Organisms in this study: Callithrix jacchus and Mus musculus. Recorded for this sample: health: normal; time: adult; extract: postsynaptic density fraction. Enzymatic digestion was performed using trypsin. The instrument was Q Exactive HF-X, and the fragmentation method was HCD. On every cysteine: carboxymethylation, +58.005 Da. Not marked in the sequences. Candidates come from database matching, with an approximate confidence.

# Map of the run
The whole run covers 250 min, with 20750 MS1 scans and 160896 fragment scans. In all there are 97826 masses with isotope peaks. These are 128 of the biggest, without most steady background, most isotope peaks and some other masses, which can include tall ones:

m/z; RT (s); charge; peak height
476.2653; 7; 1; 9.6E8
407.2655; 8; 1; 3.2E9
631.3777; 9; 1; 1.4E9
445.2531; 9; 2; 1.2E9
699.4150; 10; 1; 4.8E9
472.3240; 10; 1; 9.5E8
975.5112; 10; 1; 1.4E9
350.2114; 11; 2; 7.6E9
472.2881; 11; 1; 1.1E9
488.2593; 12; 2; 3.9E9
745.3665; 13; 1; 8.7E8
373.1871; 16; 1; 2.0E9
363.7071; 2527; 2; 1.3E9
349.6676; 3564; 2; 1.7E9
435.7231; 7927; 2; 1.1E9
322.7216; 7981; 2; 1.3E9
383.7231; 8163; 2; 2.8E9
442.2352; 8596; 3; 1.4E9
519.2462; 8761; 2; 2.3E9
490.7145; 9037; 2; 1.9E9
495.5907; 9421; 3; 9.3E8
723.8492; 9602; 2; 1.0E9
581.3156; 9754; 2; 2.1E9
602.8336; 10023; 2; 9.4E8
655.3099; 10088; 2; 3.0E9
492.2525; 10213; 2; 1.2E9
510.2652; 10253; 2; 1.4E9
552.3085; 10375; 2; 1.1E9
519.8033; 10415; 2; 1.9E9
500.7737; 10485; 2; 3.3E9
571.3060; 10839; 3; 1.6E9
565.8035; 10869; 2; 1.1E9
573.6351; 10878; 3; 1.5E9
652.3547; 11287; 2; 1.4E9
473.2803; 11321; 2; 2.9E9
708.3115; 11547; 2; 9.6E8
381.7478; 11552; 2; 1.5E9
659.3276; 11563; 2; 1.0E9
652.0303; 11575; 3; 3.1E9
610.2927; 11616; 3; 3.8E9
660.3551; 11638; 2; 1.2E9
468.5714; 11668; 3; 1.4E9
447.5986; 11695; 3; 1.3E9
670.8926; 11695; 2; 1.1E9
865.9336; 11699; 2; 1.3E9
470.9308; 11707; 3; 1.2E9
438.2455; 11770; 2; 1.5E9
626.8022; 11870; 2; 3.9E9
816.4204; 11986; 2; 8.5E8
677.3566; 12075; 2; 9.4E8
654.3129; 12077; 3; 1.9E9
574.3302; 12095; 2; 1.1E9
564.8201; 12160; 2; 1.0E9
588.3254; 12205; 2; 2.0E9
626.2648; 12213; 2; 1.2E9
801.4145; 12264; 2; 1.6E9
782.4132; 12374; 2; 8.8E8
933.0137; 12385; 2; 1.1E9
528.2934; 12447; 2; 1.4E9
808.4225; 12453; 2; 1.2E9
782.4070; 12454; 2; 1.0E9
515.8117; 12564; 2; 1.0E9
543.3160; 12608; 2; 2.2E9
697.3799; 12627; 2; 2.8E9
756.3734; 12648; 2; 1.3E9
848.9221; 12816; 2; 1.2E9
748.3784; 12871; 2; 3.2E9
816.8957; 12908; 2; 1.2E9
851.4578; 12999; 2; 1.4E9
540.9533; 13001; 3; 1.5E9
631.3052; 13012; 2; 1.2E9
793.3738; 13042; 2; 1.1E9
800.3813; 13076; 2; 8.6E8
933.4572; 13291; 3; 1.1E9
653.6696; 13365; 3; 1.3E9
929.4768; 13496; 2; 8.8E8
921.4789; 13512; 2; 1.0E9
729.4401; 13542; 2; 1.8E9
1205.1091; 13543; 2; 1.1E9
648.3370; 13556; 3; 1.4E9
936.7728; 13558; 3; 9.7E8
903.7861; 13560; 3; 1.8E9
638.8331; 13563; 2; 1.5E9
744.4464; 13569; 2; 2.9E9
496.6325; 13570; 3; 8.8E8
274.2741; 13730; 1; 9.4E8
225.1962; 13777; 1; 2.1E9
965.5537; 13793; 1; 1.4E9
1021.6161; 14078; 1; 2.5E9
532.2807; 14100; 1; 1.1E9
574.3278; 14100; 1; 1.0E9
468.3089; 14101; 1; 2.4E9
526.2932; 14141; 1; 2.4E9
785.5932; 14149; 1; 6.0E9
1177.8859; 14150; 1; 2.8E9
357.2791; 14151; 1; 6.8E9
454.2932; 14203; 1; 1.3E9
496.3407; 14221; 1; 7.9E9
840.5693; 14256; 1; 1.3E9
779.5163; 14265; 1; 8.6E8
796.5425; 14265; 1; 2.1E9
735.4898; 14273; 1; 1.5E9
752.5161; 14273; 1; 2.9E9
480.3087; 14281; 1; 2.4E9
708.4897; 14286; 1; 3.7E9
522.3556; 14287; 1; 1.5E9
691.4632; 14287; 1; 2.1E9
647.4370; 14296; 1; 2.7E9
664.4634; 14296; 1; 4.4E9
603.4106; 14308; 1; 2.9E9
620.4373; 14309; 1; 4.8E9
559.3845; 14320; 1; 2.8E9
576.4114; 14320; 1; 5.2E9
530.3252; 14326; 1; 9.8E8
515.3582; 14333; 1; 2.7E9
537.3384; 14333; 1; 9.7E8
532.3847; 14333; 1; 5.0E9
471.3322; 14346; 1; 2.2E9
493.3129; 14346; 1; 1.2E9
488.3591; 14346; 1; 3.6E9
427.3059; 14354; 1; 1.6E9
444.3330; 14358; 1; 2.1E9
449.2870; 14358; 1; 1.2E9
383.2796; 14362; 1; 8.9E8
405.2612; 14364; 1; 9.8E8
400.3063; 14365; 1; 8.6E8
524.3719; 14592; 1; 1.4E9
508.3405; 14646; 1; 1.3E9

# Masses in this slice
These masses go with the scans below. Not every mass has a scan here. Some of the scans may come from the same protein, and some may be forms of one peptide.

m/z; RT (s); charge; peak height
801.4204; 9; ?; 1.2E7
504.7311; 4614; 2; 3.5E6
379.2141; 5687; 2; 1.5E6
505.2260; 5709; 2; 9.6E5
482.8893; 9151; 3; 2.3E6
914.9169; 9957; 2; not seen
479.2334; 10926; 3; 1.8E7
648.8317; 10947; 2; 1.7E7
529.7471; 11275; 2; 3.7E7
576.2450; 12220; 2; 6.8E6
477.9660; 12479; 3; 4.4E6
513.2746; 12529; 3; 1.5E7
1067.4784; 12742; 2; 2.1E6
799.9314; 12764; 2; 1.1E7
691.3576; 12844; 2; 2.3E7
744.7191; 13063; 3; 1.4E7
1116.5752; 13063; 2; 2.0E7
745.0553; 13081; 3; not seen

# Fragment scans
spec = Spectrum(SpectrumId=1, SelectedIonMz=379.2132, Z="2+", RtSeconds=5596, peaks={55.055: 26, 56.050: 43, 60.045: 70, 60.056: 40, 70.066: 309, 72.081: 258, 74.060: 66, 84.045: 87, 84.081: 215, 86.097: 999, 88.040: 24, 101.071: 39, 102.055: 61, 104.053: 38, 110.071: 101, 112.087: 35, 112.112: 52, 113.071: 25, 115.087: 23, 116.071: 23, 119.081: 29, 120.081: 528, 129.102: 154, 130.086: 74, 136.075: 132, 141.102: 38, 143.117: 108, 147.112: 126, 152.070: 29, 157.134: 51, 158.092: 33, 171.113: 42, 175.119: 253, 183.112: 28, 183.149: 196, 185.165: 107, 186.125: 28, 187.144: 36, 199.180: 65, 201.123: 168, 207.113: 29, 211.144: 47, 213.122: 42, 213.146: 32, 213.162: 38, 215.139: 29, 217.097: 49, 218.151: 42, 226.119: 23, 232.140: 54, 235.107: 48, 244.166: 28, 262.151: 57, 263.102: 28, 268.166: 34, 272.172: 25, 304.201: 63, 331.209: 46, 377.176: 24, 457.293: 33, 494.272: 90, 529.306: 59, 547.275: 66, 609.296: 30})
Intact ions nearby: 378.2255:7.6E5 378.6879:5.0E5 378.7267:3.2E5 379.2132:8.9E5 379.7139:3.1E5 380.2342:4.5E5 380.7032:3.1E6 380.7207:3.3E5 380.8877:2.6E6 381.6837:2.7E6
Best hit: not identified

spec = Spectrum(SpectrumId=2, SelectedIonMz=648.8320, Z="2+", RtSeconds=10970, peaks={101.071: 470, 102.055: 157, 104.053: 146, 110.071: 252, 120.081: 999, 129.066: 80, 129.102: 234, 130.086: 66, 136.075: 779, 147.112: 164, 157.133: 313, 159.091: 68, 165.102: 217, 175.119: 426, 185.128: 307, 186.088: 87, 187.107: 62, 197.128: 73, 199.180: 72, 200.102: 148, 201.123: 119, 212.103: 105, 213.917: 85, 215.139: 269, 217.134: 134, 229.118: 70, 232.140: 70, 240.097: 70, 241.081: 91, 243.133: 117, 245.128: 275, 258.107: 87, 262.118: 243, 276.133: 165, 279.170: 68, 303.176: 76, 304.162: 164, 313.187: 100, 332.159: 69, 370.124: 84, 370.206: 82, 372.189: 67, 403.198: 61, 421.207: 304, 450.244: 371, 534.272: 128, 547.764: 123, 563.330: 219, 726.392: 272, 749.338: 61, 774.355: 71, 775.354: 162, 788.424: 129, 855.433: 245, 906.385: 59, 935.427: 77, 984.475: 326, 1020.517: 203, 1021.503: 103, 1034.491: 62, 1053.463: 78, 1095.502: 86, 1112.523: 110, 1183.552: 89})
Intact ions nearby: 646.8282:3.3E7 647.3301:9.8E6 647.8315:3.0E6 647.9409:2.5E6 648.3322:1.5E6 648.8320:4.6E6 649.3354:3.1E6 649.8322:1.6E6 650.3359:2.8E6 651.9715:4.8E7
Best hit: IAQEEYIFQR - firm, 99%
From: Connector enhancer of kinase suppressor of Ras 2 (CNKSR2, A0A2R8MBD8)
What each peak is:
175.119 y1
303.176 y2
450.244 y3
563.330 y4
726.392 y5
855.433 y6
984.475 y7
1112.523 y8
185.128 b2
313.187 b3
1095.502 y8-NH3
547.764 y8-H2O²⁺
157.133 a2
200.102 internal-AQ
240.097 internal-QE-H2O
258.107 internal-QE
276.133 internal-FQ
101.071 Imm-Q
102.055 Imm-E
120.081 Imm-F
136.075 Imm-Y

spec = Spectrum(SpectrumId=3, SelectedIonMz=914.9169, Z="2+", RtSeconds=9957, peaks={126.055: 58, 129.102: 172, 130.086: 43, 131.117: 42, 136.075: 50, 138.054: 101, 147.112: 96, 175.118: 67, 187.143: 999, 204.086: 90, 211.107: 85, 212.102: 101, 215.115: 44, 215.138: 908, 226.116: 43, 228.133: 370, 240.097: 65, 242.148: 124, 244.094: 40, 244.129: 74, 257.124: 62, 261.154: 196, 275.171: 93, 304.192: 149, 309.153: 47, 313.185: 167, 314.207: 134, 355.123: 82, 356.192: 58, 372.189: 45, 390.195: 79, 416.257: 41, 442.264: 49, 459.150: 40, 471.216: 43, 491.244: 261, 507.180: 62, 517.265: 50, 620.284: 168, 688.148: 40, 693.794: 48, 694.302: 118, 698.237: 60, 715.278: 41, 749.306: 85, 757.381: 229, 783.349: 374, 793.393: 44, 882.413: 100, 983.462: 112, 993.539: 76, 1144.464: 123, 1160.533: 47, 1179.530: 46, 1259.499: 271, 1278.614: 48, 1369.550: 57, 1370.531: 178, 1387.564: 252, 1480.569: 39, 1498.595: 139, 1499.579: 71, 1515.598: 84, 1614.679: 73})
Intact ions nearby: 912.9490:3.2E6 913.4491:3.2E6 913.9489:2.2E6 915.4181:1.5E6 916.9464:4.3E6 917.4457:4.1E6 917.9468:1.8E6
Best hit: TIVQQDCTVYETENK - firm, 99%
From: Connector enhancer of kinase suppressor of Ras 2 (CNKSR2, A0A2R8MBD8)
What each peak is:
147.112 y1
261.154 y2
390.195 y3
491.244 y4
620.284 y5
783.349 y6
882.413 y7
983.462 y8
1144.464 y9
1259.499 y10
1387.564 y11
1515.598 y12
1614.679 y13
215.138 b2
314.207 b3
442.264 b4
129.102 y1-H2O
130.086 y1-NH3
244.129 y2-NH3
372.189 y3-H2O
1369.550 y11-H2O
1370.531 y11-NH3
1498.595 y12-NH3
749.306 y12-H2O²⁺
187.143 a2
228.133 internal-VQ
257.124 internal-QQ
356.192 internal-VQQ
471.216 internal-VQQD
136.075 Imm-Y

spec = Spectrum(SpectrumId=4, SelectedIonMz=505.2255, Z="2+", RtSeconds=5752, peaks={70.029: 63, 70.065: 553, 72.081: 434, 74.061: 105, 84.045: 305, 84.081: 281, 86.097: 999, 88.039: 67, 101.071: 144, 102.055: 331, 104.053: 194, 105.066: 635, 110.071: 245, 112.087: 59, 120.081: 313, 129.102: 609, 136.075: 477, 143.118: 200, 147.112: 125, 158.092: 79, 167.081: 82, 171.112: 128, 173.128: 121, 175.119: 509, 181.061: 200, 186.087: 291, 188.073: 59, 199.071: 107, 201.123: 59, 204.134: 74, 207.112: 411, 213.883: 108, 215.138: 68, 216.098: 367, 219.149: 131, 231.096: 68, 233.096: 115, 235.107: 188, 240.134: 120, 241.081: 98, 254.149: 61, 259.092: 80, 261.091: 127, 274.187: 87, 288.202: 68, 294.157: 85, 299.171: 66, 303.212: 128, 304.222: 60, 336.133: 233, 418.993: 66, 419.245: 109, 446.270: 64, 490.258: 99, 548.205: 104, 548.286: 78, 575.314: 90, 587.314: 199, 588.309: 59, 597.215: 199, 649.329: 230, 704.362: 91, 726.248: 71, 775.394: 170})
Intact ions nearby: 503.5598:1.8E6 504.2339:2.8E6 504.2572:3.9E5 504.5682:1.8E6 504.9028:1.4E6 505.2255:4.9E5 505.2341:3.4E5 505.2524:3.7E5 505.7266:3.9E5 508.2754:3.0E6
Best hit: ANIYPN[Deamidated]CR - tentative, 50%
From: NADH dehydrogenase [ubiquinone] 1 beta subcomplex subunit 4 (NDUFB4, A0A8I3W2K9), if the peptide is right
What each peak is:
175.119 y1
336.133 y2
186.087 b2
299.171 b3
158.092 a2
70.065 Imm-P
86.097 Imm-L/I
112.087 Imm-R-NH3
136.075 Imm-Y

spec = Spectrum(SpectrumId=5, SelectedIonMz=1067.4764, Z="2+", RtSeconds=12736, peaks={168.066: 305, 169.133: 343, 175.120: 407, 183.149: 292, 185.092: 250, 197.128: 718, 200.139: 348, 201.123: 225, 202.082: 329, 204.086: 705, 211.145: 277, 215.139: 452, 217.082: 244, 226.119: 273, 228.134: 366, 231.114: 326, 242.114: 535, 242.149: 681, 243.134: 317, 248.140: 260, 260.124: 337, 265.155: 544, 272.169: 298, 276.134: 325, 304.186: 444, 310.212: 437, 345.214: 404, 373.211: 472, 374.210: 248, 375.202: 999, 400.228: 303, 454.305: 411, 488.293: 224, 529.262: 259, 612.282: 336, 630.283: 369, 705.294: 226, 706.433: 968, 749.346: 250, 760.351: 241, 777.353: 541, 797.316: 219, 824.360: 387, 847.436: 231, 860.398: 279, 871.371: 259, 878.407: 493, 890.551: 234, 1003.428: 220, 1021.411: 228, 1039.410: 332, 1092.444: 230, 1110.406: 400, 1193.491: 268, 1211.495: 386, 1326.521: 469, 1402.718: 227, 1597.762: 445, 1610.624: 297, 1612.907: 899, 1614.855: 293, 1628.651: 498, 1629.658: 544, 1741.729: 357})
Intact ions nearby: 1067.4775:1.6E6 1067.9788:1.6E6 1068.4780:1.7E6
Best hit: EIYSHFTCATDTSNIQFV - firm, 99%
From: Guanine nucleotide-binding protein G(z) subunit alpha (GNAZ, F7I574)
What each peak is:
265.155 y2
243.134 b2
630.283 b5
777.353 b6
878.407 b7
1039.410 b8
1211.495 b10
1326.521 b11
1628.651 b14
1741.729 b15
871.371 b15²⁺
375.202 y3-H2O
612.282 b5-H2O
860.398 b7-H2O
1021.411 b8-H2O
1092.444 b9-H2O
1193.491 b10-H2O
705.294 b12-H2O²⁺
1610.624 b14-H2O
215.139 a2
1629.658 b14 iso1

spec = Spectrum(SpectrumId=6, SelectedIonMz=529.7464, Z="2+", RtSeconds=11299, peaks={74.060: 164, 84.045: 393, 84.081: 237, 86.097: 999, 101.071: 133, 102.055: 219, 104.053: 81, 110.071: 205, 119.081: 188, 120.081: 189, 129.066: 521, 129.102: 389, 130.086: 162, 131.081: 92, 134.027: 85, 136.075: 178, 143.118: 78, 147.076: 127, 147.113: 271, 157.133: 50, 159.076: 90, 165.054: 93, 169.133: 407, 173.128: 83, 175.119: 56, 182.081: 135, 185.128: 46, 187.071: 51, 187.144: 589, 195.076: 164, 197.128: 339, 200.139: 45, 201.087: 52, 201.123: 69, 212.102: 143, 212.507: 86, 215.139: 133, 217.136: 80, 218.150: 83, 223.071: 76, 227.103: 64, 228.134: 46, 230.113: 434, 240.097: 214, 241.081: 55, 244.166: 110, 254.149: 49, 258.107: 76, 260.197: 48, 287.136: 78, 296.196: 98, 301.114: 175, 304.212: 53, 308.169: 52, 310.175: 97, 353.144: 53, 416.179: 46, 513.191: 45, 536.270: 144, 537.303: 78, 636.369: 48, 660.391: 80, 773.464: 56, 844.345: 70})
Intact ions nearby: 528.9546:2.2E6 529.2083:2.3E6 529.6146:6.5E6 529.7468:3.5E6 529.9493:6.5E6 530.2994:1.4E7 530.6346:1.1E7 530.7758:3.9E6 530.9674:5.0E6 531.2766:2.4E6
Best hit: TICFPEYK - good, 95%
From: Guanine nucleotide-binding protein G(z) subunit alpha (GNAZ, F7I574)
What each peak is:
147.113 y1
310.175 y2
536.270 y4
844.345 y6
215.139 b2
129.102 y1-H2O
130.086 y1-NH3
197.128 b2-H2O
74.060 a1
187.144 a2
84.045 Imm-E-H2O
84.081 Imm-K-NH3
86.097 Imm-L/I
102.055 Imm-E
120.081 Imm-F
136.075 Imm-Y

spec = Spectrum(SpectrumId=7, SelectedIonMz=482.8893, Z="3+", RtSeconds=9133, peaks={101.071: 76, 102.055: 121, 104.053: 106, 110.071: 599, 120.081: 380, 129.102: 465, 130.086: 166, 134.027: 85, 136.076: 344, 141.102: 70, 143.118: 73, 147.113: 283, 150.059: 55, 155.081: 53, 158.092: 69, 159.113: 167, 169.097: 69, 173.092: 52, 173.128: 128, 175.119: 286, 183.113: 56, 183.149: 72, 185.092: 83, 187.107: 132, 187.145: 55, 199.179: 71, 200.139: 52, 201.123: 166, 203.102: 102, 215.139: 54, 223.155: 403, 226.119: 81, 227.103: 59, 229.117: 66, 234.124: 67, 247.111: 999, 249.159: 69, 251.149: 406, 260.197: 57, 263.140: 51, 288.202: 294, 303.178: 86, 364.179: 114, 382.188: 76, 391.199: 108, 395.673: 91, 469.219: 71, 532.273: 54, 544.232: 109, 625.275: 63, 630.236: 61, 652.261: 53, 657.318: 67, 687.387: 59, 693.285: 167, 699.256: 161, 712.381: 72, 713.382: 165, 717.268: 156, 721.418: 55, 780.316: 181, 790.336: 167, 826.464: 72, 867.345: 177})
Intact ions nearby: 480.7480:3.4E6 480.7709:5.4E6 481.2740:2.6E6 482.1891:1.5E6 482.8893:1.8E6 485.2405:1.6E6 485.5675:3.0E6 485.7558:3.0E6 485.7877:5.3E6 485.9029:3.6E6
Best hit: DEKGNLPCEDLR - good, 90%
From: Connector enhancer of kinase suppressor of Ras 2 (CNKSR2, A0A2R8MBD8)
What each peak is:
175.119 y1
288.202 y2
532.273 y4
693.285 y5
790.336 y6
395.673 y6²⁺
544.232 b5
657.318 b6
158.092 y1-NH3
102.055 Imm-E

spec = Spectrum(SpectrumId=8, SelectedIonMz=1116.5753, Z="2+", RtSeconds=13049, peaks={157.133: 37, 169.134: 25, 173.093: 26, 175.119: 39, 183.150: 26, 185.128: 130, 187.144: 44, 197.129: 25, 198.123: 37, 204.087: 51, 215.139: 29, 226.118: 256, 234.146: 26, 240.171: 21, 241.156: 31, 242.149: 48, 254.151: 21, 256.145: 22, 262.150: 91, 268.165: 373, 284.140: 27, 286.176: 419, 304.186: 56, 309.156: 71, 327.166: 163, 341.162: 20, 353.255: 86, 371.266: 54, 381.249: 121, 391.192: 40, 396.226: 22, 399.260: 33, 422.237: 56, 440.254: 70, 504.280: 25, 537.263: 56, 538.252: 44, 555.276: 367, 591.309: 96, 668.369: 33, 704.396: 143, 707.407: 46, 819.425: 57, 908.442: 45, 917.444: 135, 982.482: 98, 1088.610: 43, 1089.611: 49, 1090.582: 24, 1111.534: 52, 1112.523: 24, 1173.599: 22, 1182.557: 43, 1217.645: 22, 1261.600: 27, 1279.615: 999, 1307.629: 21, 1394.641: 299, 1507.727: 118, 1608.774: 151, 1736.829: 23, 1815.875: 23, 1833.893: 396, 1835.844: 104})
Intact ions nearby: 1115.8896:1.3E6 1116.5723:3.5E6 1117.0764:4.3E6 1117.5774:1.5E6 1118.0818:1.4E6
Best hit: LATLPQTLDPAEYDISLESR - firm, 99%
From: NADH dehydrogenase [ubiquinone] 1 beta subcomplex subunit 4 (NDUFB4, A0A8I3W2K9)
What each peak is:
175.119 y1
262.150 y2
391.192 y3
504.280 y4
591.309 y5
704.396 y6
819.425 y7
982.482 y8
1111.534 y9
1182.557 y10
1279.615 y11
1394.641 y12
1507.727 y13
1608.774 y14
1736.829 y15
1833.893 y16
917.444 y16²⁺
185.128 b2
286.176 b3
399.260 b4
1261.600 y11-H2O
1815.875 y16-H2O
908.442 y16-H2O²⁺
268.165 b3-H2O
381.249 b4-H2O
707.407 b7-H2O
157.133 a2
371.266 a4
173.093 internal-AT
187.144 internal-TL-CO
197.129 internal-TL-H2O
198.123 internal-PQ-CO
215.139 internal-TL
226.118 internal-PQ
309.156 internal-PQT-H2O
327.166 internal-PQT
555.276 internal-PQTLD

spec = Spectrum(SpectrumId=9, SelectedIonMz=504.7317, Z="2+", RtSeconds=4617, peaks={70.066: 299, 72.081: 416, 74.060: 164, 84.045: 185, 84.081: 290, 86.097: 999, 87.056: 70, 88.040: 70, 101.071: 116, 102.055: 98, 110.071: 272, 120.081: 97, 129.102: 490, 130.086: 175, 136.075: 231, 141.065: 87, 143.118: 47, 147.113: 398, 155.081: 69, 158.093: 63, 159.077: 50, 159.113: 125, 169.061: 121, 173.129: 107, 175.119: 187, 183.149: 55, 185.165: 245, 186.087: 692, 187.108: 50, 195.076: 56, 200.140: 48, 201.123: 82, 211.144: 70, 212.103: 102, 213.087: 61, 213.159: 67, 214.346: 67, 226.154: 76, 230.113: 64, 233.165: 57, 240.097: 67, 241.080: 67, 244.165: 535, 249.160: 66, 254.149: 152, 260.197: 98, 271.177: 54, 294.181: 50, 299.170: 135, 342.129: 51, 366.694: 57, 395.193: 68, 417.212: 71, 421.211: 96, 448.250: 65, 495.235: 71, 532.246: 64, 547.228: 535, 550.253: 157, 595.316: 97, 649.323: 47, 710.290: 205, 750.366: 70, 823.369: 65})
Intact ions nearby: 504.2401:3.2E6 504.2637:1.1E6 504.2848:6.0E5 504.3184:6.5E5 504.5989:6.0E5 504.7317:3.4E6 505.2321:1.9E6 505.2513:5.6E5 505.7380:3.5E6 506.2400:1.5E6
Best hit: ANIYPNCR - good, 95%
From: NADH dehydrogenase [ubiquinone] 1 beta subcomplex subunit 4 (NDUFB4, A0A8I3W2K9)
What each peak is:
175.119 y1
547.228 y4
710.290 y5
823.369 y6
186.087 b2
299.170 b3
169.061 b2-NH3
158.093 a2
271.177 a3
70.066 Imm-P
86.097 Imm-L/I
87.056 Imm-N
136.075 Imm-Y

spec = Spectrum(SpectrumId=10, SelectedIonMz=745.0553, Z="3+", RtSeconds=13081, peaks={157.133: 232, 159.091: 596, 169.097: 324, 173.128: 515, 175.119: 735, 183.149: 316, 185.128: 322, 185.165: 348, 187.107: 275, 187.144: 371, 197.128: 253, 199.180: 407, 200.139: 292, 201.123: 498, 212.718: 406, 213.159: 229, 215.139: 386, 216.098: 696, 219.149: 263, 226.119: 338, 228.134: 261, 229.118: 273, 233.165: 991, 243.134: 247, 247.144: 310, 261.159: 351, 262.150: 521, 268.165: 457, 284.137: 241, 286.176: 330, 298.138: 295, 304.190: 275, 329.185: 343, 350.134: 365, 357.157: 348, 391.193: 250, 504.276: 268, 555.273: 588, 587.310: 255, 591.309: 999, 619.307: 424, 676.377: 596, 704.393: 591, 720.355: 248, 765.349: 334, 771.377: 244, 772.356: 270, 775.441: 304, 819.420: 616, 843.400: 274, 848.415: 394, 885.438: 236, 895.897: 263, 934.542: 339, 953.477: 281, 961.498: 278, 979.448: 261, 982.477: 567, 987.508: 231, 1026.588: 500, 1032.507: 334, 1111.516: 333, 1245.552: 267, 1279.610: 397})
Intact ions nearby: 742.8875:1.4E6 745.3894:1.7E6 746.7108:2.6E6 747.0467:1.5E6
Best hit: LATLPQTLDPAEYDISLESR picked at isotope +1 - firm, 99%
From: NADH dehydrogenase [ubiquinone] 1 beta subcomplex subunit 4 (NDUFB4, A0A8I3W2K9)
What each peak is:
175.119 y1
262.150 y2
391.193 y3
504.276 y4
591.309 y5
704.393 y6
819.420 y7
982.477 y8
1111.516 y9
1279.610 y11
185.128 b2
286.176 b3
268.165 b3-H2O
157.133 a2
298.138 internal-PAE
555.273 internal-PQTLD

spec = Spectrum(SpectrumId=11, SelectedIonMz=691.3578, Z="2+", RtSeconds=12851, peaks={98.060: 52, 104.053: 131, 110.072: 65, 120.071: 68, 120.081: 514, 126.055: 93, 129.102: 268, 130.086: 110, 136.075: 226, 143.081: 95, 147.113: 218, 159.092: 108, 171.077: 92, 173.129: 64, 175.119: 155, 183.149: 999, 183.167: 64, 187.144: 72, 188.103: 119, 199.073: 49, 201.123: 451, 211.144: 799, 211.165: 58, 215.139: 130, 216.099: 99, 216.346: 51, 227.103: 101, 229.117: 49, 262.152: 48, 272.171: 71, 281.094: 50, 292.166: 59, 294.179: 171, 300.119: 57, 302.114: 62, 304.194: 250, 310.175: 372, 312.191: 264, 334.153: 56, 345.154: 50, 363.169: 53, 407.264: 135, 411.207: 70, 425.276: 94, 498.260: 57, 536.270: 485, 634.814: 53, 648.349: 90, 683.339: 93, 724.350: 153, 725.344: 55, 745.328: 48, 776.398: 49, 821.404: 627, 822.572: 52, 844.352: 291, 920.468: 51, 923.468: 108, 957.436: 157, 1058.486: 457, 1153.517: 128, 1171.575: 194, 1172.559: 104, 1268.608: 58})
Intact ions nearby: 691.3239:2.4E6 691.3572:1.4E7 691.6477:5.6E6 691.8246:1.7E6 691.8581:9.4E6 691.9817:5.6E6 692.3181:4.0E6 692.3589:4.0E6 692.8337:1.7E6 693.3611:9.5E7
Against scan 6, the neutral mass is about 323.22 Da heavier. Recurring here: that scan's y1, y2, y4 and y6.
Best hit: IPLTICFPEYK - firm, 99%
From: Guanine nucleotide-binding protein G(z) subunit alpha (GNAZ, F7I574)
What each peak is:
147.113 y1
310.175 y2
536.270 y4
683.339 y5
844.352 y6
957.436 y7
1058.486 y8
1171.575 y9
634.814 y10²⁺
211.144 b2
425.276 b4
129.102 y1-H2O
130.086 y1-NH3
292.166 y2-H2O
407.264 b4-H2O
183.149 a2
187.144 internal-LT-CO
215.139 internal-LT
227.103 internal-PE
294.179 internal-PLT-H2O
312.191 internal-PLT
120.081 Imm-F
136.075 Imm-Y
Likely co-fragmented peptide: NTFWDVDGSMVPPEWHR/3 at m/z 691.65, with y1 175.119, b2 216.099, y3 498.260, y5 724.350, y6 821.404, y7 920.468

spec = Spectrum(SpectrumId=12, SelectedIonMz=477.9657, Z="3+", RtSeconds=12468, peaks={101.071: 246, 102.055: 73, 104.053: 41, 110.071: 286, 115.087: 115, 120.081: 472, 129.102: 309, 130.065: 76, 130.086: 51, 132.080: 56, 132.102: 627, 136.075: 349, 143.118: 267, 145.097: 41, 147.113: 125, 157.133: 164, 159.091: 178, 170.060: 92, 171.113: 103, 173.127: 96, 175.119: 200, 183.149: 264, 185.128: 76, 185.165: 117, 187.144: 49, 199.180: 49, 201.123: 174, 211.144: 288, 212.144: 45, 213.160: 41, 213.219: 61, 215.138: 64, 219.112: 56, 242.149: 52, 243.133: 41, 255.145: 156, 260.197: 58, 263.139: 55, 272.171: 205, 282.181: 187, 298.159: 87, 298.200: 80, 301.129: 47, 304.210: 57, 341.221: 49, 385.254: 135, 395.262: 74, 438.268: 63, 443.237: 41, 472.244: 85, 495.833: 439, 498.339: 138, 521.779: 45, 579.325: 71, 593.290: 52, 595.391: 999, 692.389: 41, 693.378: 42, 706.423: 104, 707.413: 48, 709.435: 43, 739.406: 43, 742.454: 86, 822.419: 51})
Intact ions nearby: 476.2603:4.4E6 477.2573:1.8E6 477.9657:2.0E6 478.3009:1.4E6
Best hit: WKPLALQPLIPR - firm, 99%
From: Connector enhancer of kinase suppressor of Ras 2 (CNKSR2, A0A2R8MBD8)
What each peak is:
175.119 y1
272.171 y2
385.254 y3
498.339 y4
595.391 y5
298.200 y5²⁺
709.435 b6
255.145 y2-NH3
706.423 y6-NH3
579.325 b5-NH3
282.181 internal-PLA
395.262 internal-PLAL
101.071 Imm-Q
159.091 Imm-W

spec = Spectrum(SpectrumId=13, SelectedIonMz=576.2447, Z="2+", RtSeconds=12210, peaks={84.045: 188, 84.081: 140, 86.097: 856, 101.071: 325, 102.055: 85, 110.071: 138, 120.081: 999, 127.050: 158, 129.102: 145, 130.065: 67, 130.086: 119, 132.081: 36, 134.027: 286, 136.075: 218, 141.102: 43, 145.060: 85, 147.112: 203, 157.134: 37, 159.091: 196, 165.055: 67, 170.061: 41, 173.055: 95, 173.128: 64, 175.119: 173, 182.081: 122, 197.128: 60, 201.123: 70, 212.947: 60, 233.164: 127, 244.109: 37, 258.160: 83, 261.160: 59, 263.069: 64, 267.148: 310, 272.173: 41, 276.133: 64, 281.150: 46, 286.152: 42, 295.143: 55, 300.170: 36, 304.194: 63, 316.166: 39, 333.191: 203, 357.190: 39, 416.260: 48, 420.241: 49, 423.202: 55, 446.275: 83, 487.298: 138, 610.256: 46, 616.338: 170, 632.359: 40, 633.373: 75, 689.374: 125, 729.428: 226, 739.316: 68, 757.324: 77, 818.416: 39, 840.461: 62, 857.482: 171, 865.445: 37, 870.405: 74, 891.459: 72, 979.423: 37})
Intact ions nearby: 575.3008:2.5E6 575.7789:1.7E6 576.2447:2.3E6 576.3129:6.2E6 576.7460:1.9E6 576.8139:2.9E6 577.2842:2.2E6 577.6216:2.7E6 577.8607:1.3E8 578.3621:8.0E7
Best hit: GDCEGWLWK - firm, 99%
From: Connector enhancer of kinase suppressor of Ras 2 (CNKSR2, A0A2R8MBD8)
What each peak is:
147.112 y1
333.191 y2
446.275 y3
632.359 y4
689.374 y5
818.416 y6
979.423 y7
173.055 b2
129.102 y1-H2O
130.086 y1-NH3
316.166 y2-NH3
145.060 a2
357.190 internal-GWL
84.045 Imm-E-H2O
84.081 Imm-K-NH3
86.097 Imm-L/I
102.055 Imm-E
159.091 Imm-W

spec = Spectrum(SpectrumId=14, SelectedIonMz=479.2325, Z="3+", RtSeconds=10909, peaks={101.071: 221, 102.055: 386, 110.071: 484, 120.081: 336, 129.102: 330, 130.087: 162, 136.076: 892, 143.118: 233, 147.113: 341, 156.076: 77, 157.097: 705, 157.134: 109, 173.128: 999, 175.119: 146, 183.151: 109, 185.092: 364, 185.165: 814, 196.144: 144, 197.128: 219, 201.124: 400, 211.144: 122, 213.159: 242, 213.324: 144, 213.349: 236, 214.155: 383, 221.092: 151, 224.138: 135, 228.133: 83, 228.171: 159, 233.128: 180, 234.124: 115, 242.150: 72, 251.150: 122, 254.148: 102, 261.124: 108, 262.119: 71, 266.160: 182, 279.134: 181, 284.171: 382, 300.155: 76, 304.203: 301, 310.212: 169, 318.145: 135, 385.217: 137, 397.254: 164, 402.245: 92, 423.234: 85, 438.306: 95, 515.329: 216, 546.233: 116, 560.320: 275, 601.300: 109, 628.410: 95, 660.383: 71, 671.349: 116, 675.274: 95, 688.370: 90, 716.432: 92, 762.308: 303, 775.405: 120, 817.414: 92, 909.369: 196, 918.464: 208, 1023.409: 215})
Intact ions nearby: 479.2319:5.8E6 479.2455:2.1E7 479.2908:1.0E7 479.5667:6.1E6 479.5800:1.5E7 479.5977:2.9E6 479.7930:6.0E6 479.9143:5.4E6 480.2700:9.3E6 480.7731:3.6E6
Best hit: VLSLNFSECHTK - good, 95%
From: Ras GTPase-activating protein-binding protein 2 (G3BP2, U3CDU2)
What each peak is:
147.113 y1
385.217 y3
546.233 y4
675.274 y5
762.308 y6
909.369 y7
1023.409 y8
213.159 b2
129.102 y1-H2O
130.087 y1-NH3
185.165 a2
102.055 Imm-E
110.071 Imm-H
120.081 Imm-F
Likely co-fragmented peptide: SPYGLTEQYLHK/3 at m/z 479.25, with b2 185.092, y2 284.171, y3 397.254, y4 560.320, y5 688.370, y6 817.414, y7 918.464

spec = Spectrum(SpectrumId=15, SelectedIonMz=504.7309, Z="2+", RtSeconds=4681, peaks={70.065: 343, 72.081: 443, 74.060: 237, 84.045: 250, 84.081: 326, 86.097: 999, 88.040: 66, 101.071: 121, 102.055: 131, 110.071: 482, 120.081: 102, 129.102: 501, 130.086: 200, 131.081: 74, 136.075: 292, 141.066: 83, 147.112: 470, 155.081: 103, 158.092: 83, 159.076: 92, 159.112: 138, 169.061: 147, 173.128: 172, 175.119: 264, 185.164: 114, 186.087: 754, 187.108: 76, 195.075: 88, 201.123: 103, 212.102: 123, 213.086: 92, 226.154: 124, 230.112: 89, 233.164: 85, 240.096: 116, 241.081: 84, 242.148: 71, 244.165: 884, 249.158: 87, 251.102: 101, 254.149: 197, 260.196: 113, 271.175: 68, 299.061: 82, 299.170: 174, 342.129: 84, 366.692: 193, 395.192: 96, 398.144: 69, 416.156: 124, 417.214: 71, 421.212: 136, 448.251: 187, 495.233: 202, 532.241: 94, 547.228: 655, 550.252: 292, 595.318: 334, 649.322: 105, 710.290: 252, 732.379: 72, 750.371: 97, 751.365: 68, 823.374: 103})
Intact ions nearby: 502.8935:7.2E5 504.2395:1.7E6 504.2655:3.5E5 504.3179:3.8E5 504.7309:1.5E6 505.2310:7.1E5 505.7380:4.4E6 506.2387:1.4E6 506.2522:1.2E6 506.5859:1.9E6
The same precursor as scan 9. Shared peaks include that scan's b2, b3, y1, y4, y5 and y6.
Best hit: ANIYPNCR - good, 95%
From: NADH dehydrogenase [ubiquinone] 1 beta subcomplex subunit 4 (NDUFB4, A0A8I3W2K9)
What each peak is:
175.119 y1
547.228 y4
710.290 y5
823.374 y6
186.087 b2
299.170 b3
169.061 b2-NH3
158.092 a2
271.175 a3
70.065 Imm-P
86.097 Imm-L/I
136.075 Imm-Y

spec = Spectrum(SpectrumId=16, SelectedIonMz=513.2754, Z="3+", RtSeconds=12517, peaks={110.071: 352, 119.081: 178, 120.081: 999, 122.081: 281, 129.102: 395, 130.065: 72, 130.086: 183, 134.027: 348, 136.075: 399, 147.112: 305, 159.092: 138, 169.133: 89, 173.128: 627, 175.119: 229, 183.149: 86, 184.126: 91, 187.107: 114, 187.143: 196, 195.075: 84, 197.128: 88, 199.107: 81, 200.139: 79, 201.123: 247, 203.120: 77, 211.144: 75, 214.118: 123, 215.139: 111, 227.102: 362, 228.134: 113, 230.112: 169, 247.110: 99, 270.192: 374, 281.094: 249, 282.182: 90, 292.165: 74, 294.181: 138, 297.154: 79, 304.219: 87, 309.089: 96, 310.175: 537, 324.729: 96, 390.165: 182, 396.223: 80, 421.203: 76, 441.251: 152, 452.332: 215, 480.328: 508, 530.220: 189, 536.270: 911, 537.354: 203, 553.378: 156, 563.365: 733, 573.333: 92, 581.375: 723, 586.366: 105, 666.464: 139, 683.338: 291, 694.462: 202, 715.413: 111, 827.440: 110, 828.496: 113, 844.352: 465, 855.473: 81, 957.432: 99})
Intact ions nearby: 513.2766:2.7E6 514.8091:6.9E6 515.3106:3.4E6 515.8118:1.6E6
Compared with scan 11, the neutral mass is about 156.10 Da heavier. The peaks in common include scan 11's y1, y2, y4, y5, y6 and y7. Moved by the same mass: scan 11's b4 to 581.375 (b5 here).
Best hit: RIPLTICFPEYK - firm, 99%
From: Guanine nucleotide-binding protein G(z) subunit alpha (GNAZ, F7I574)
What each peak is:
147.112 y1
310.175 y2
536.270 y4
683.338 y5
844.352 y6
957.432 y7
270.192 b2
184.126 b3²⁺
480.328 b4
581.375 b5
694.462 b6
855.473 b7
129.102 y1-H2O
130.086 y1-NH3
292.165 y2-H2O
421.203 y3-H2O
175.119 b3-H2O²⁺
563.365 b5-H2O
282.182 b5-H2O²⁺
452.332 a4
553.378 a5
666.464 a6
183.149 internal-IP-CO
187.143 internal-LT-CO
197.128 internal-LT-H2O
199.107 internal-PE-CO
211.144 internal-IP
215.139 internal-LT
227.102 internal-PE
281.094 internal-CF-CO
309.089 internal-CF
390.165 internal-PEY
120.081 Imm-F
136.075 Imm-Y

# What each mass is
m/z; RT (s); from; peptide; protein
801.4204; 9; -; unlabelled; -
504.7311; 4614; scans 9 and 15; ANIYPNCR; NDUFB4
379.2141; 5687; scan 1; unlabelled; -
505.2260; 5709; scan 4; ANIYPN[Deamidated]CR (uncertain); NDUFB4, if the peptide is right
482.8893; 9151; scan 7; DEKGNLPCEDLR; CNKSR2
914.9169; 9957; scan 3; TIVQQDCTVYETENK; CNKSR2
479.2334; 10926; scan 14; VLSLNFSECHTK; G3BP2
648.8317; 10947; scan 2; IAQEEYIFQR; CNKSR2
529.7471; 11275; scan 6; TICFPEYK; GNAZ
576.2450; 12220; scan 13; GDCEGWLWK; CNKSR2
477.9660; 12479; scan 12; WKPLALQPLIPR; CNKSR2
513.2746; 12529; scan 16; RIPLTICFPEYK; GNAZ
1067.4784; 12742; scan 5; EIYSHFTCATDTSNIQFV; GNAZ
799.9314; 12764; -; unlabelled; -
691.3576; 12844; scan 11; IPLTICFPEYK; GNAZ
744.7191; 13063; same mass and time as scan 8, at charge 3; LATLPQTLDPAEYDISLESR; NDUFB4
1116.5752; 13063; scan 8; LATLPQTLDPAEYDISLESR; NDUFB4
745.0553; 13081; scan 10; LATLPQTLDPAEYDISLESR picked at isotope +1; NDUFB4

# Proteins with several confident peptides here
- Scans 2, 3, 7, 12 and 13: 5 peptides of Connector enhancer of kinase suppressor of Ras 2 (CNKSR2, A0A2R8MBD8). These scans cover residues 169-183, 313-324, 365-376, 477-486 and 571-579 of its 1034 residues.
- Scans 5, 6, 11 and 16: 4 peptides of Guanine nucleotide-binding protein G(z) subunit alpha (GNAZ, F7I574). These scans cover residues 281-292 and 319-336 of its 355 residues.
- Scans 8, 9, 10 and 15: 2 peptides of NADH dehydrogenase [ubiquinone] 1 beta subcomplex subunit 4 (NDUFB4, A0A8I3W2K9). These scans cover residues 42-61 and 104-111 of its 159 residues. Scan 4 may belong here too.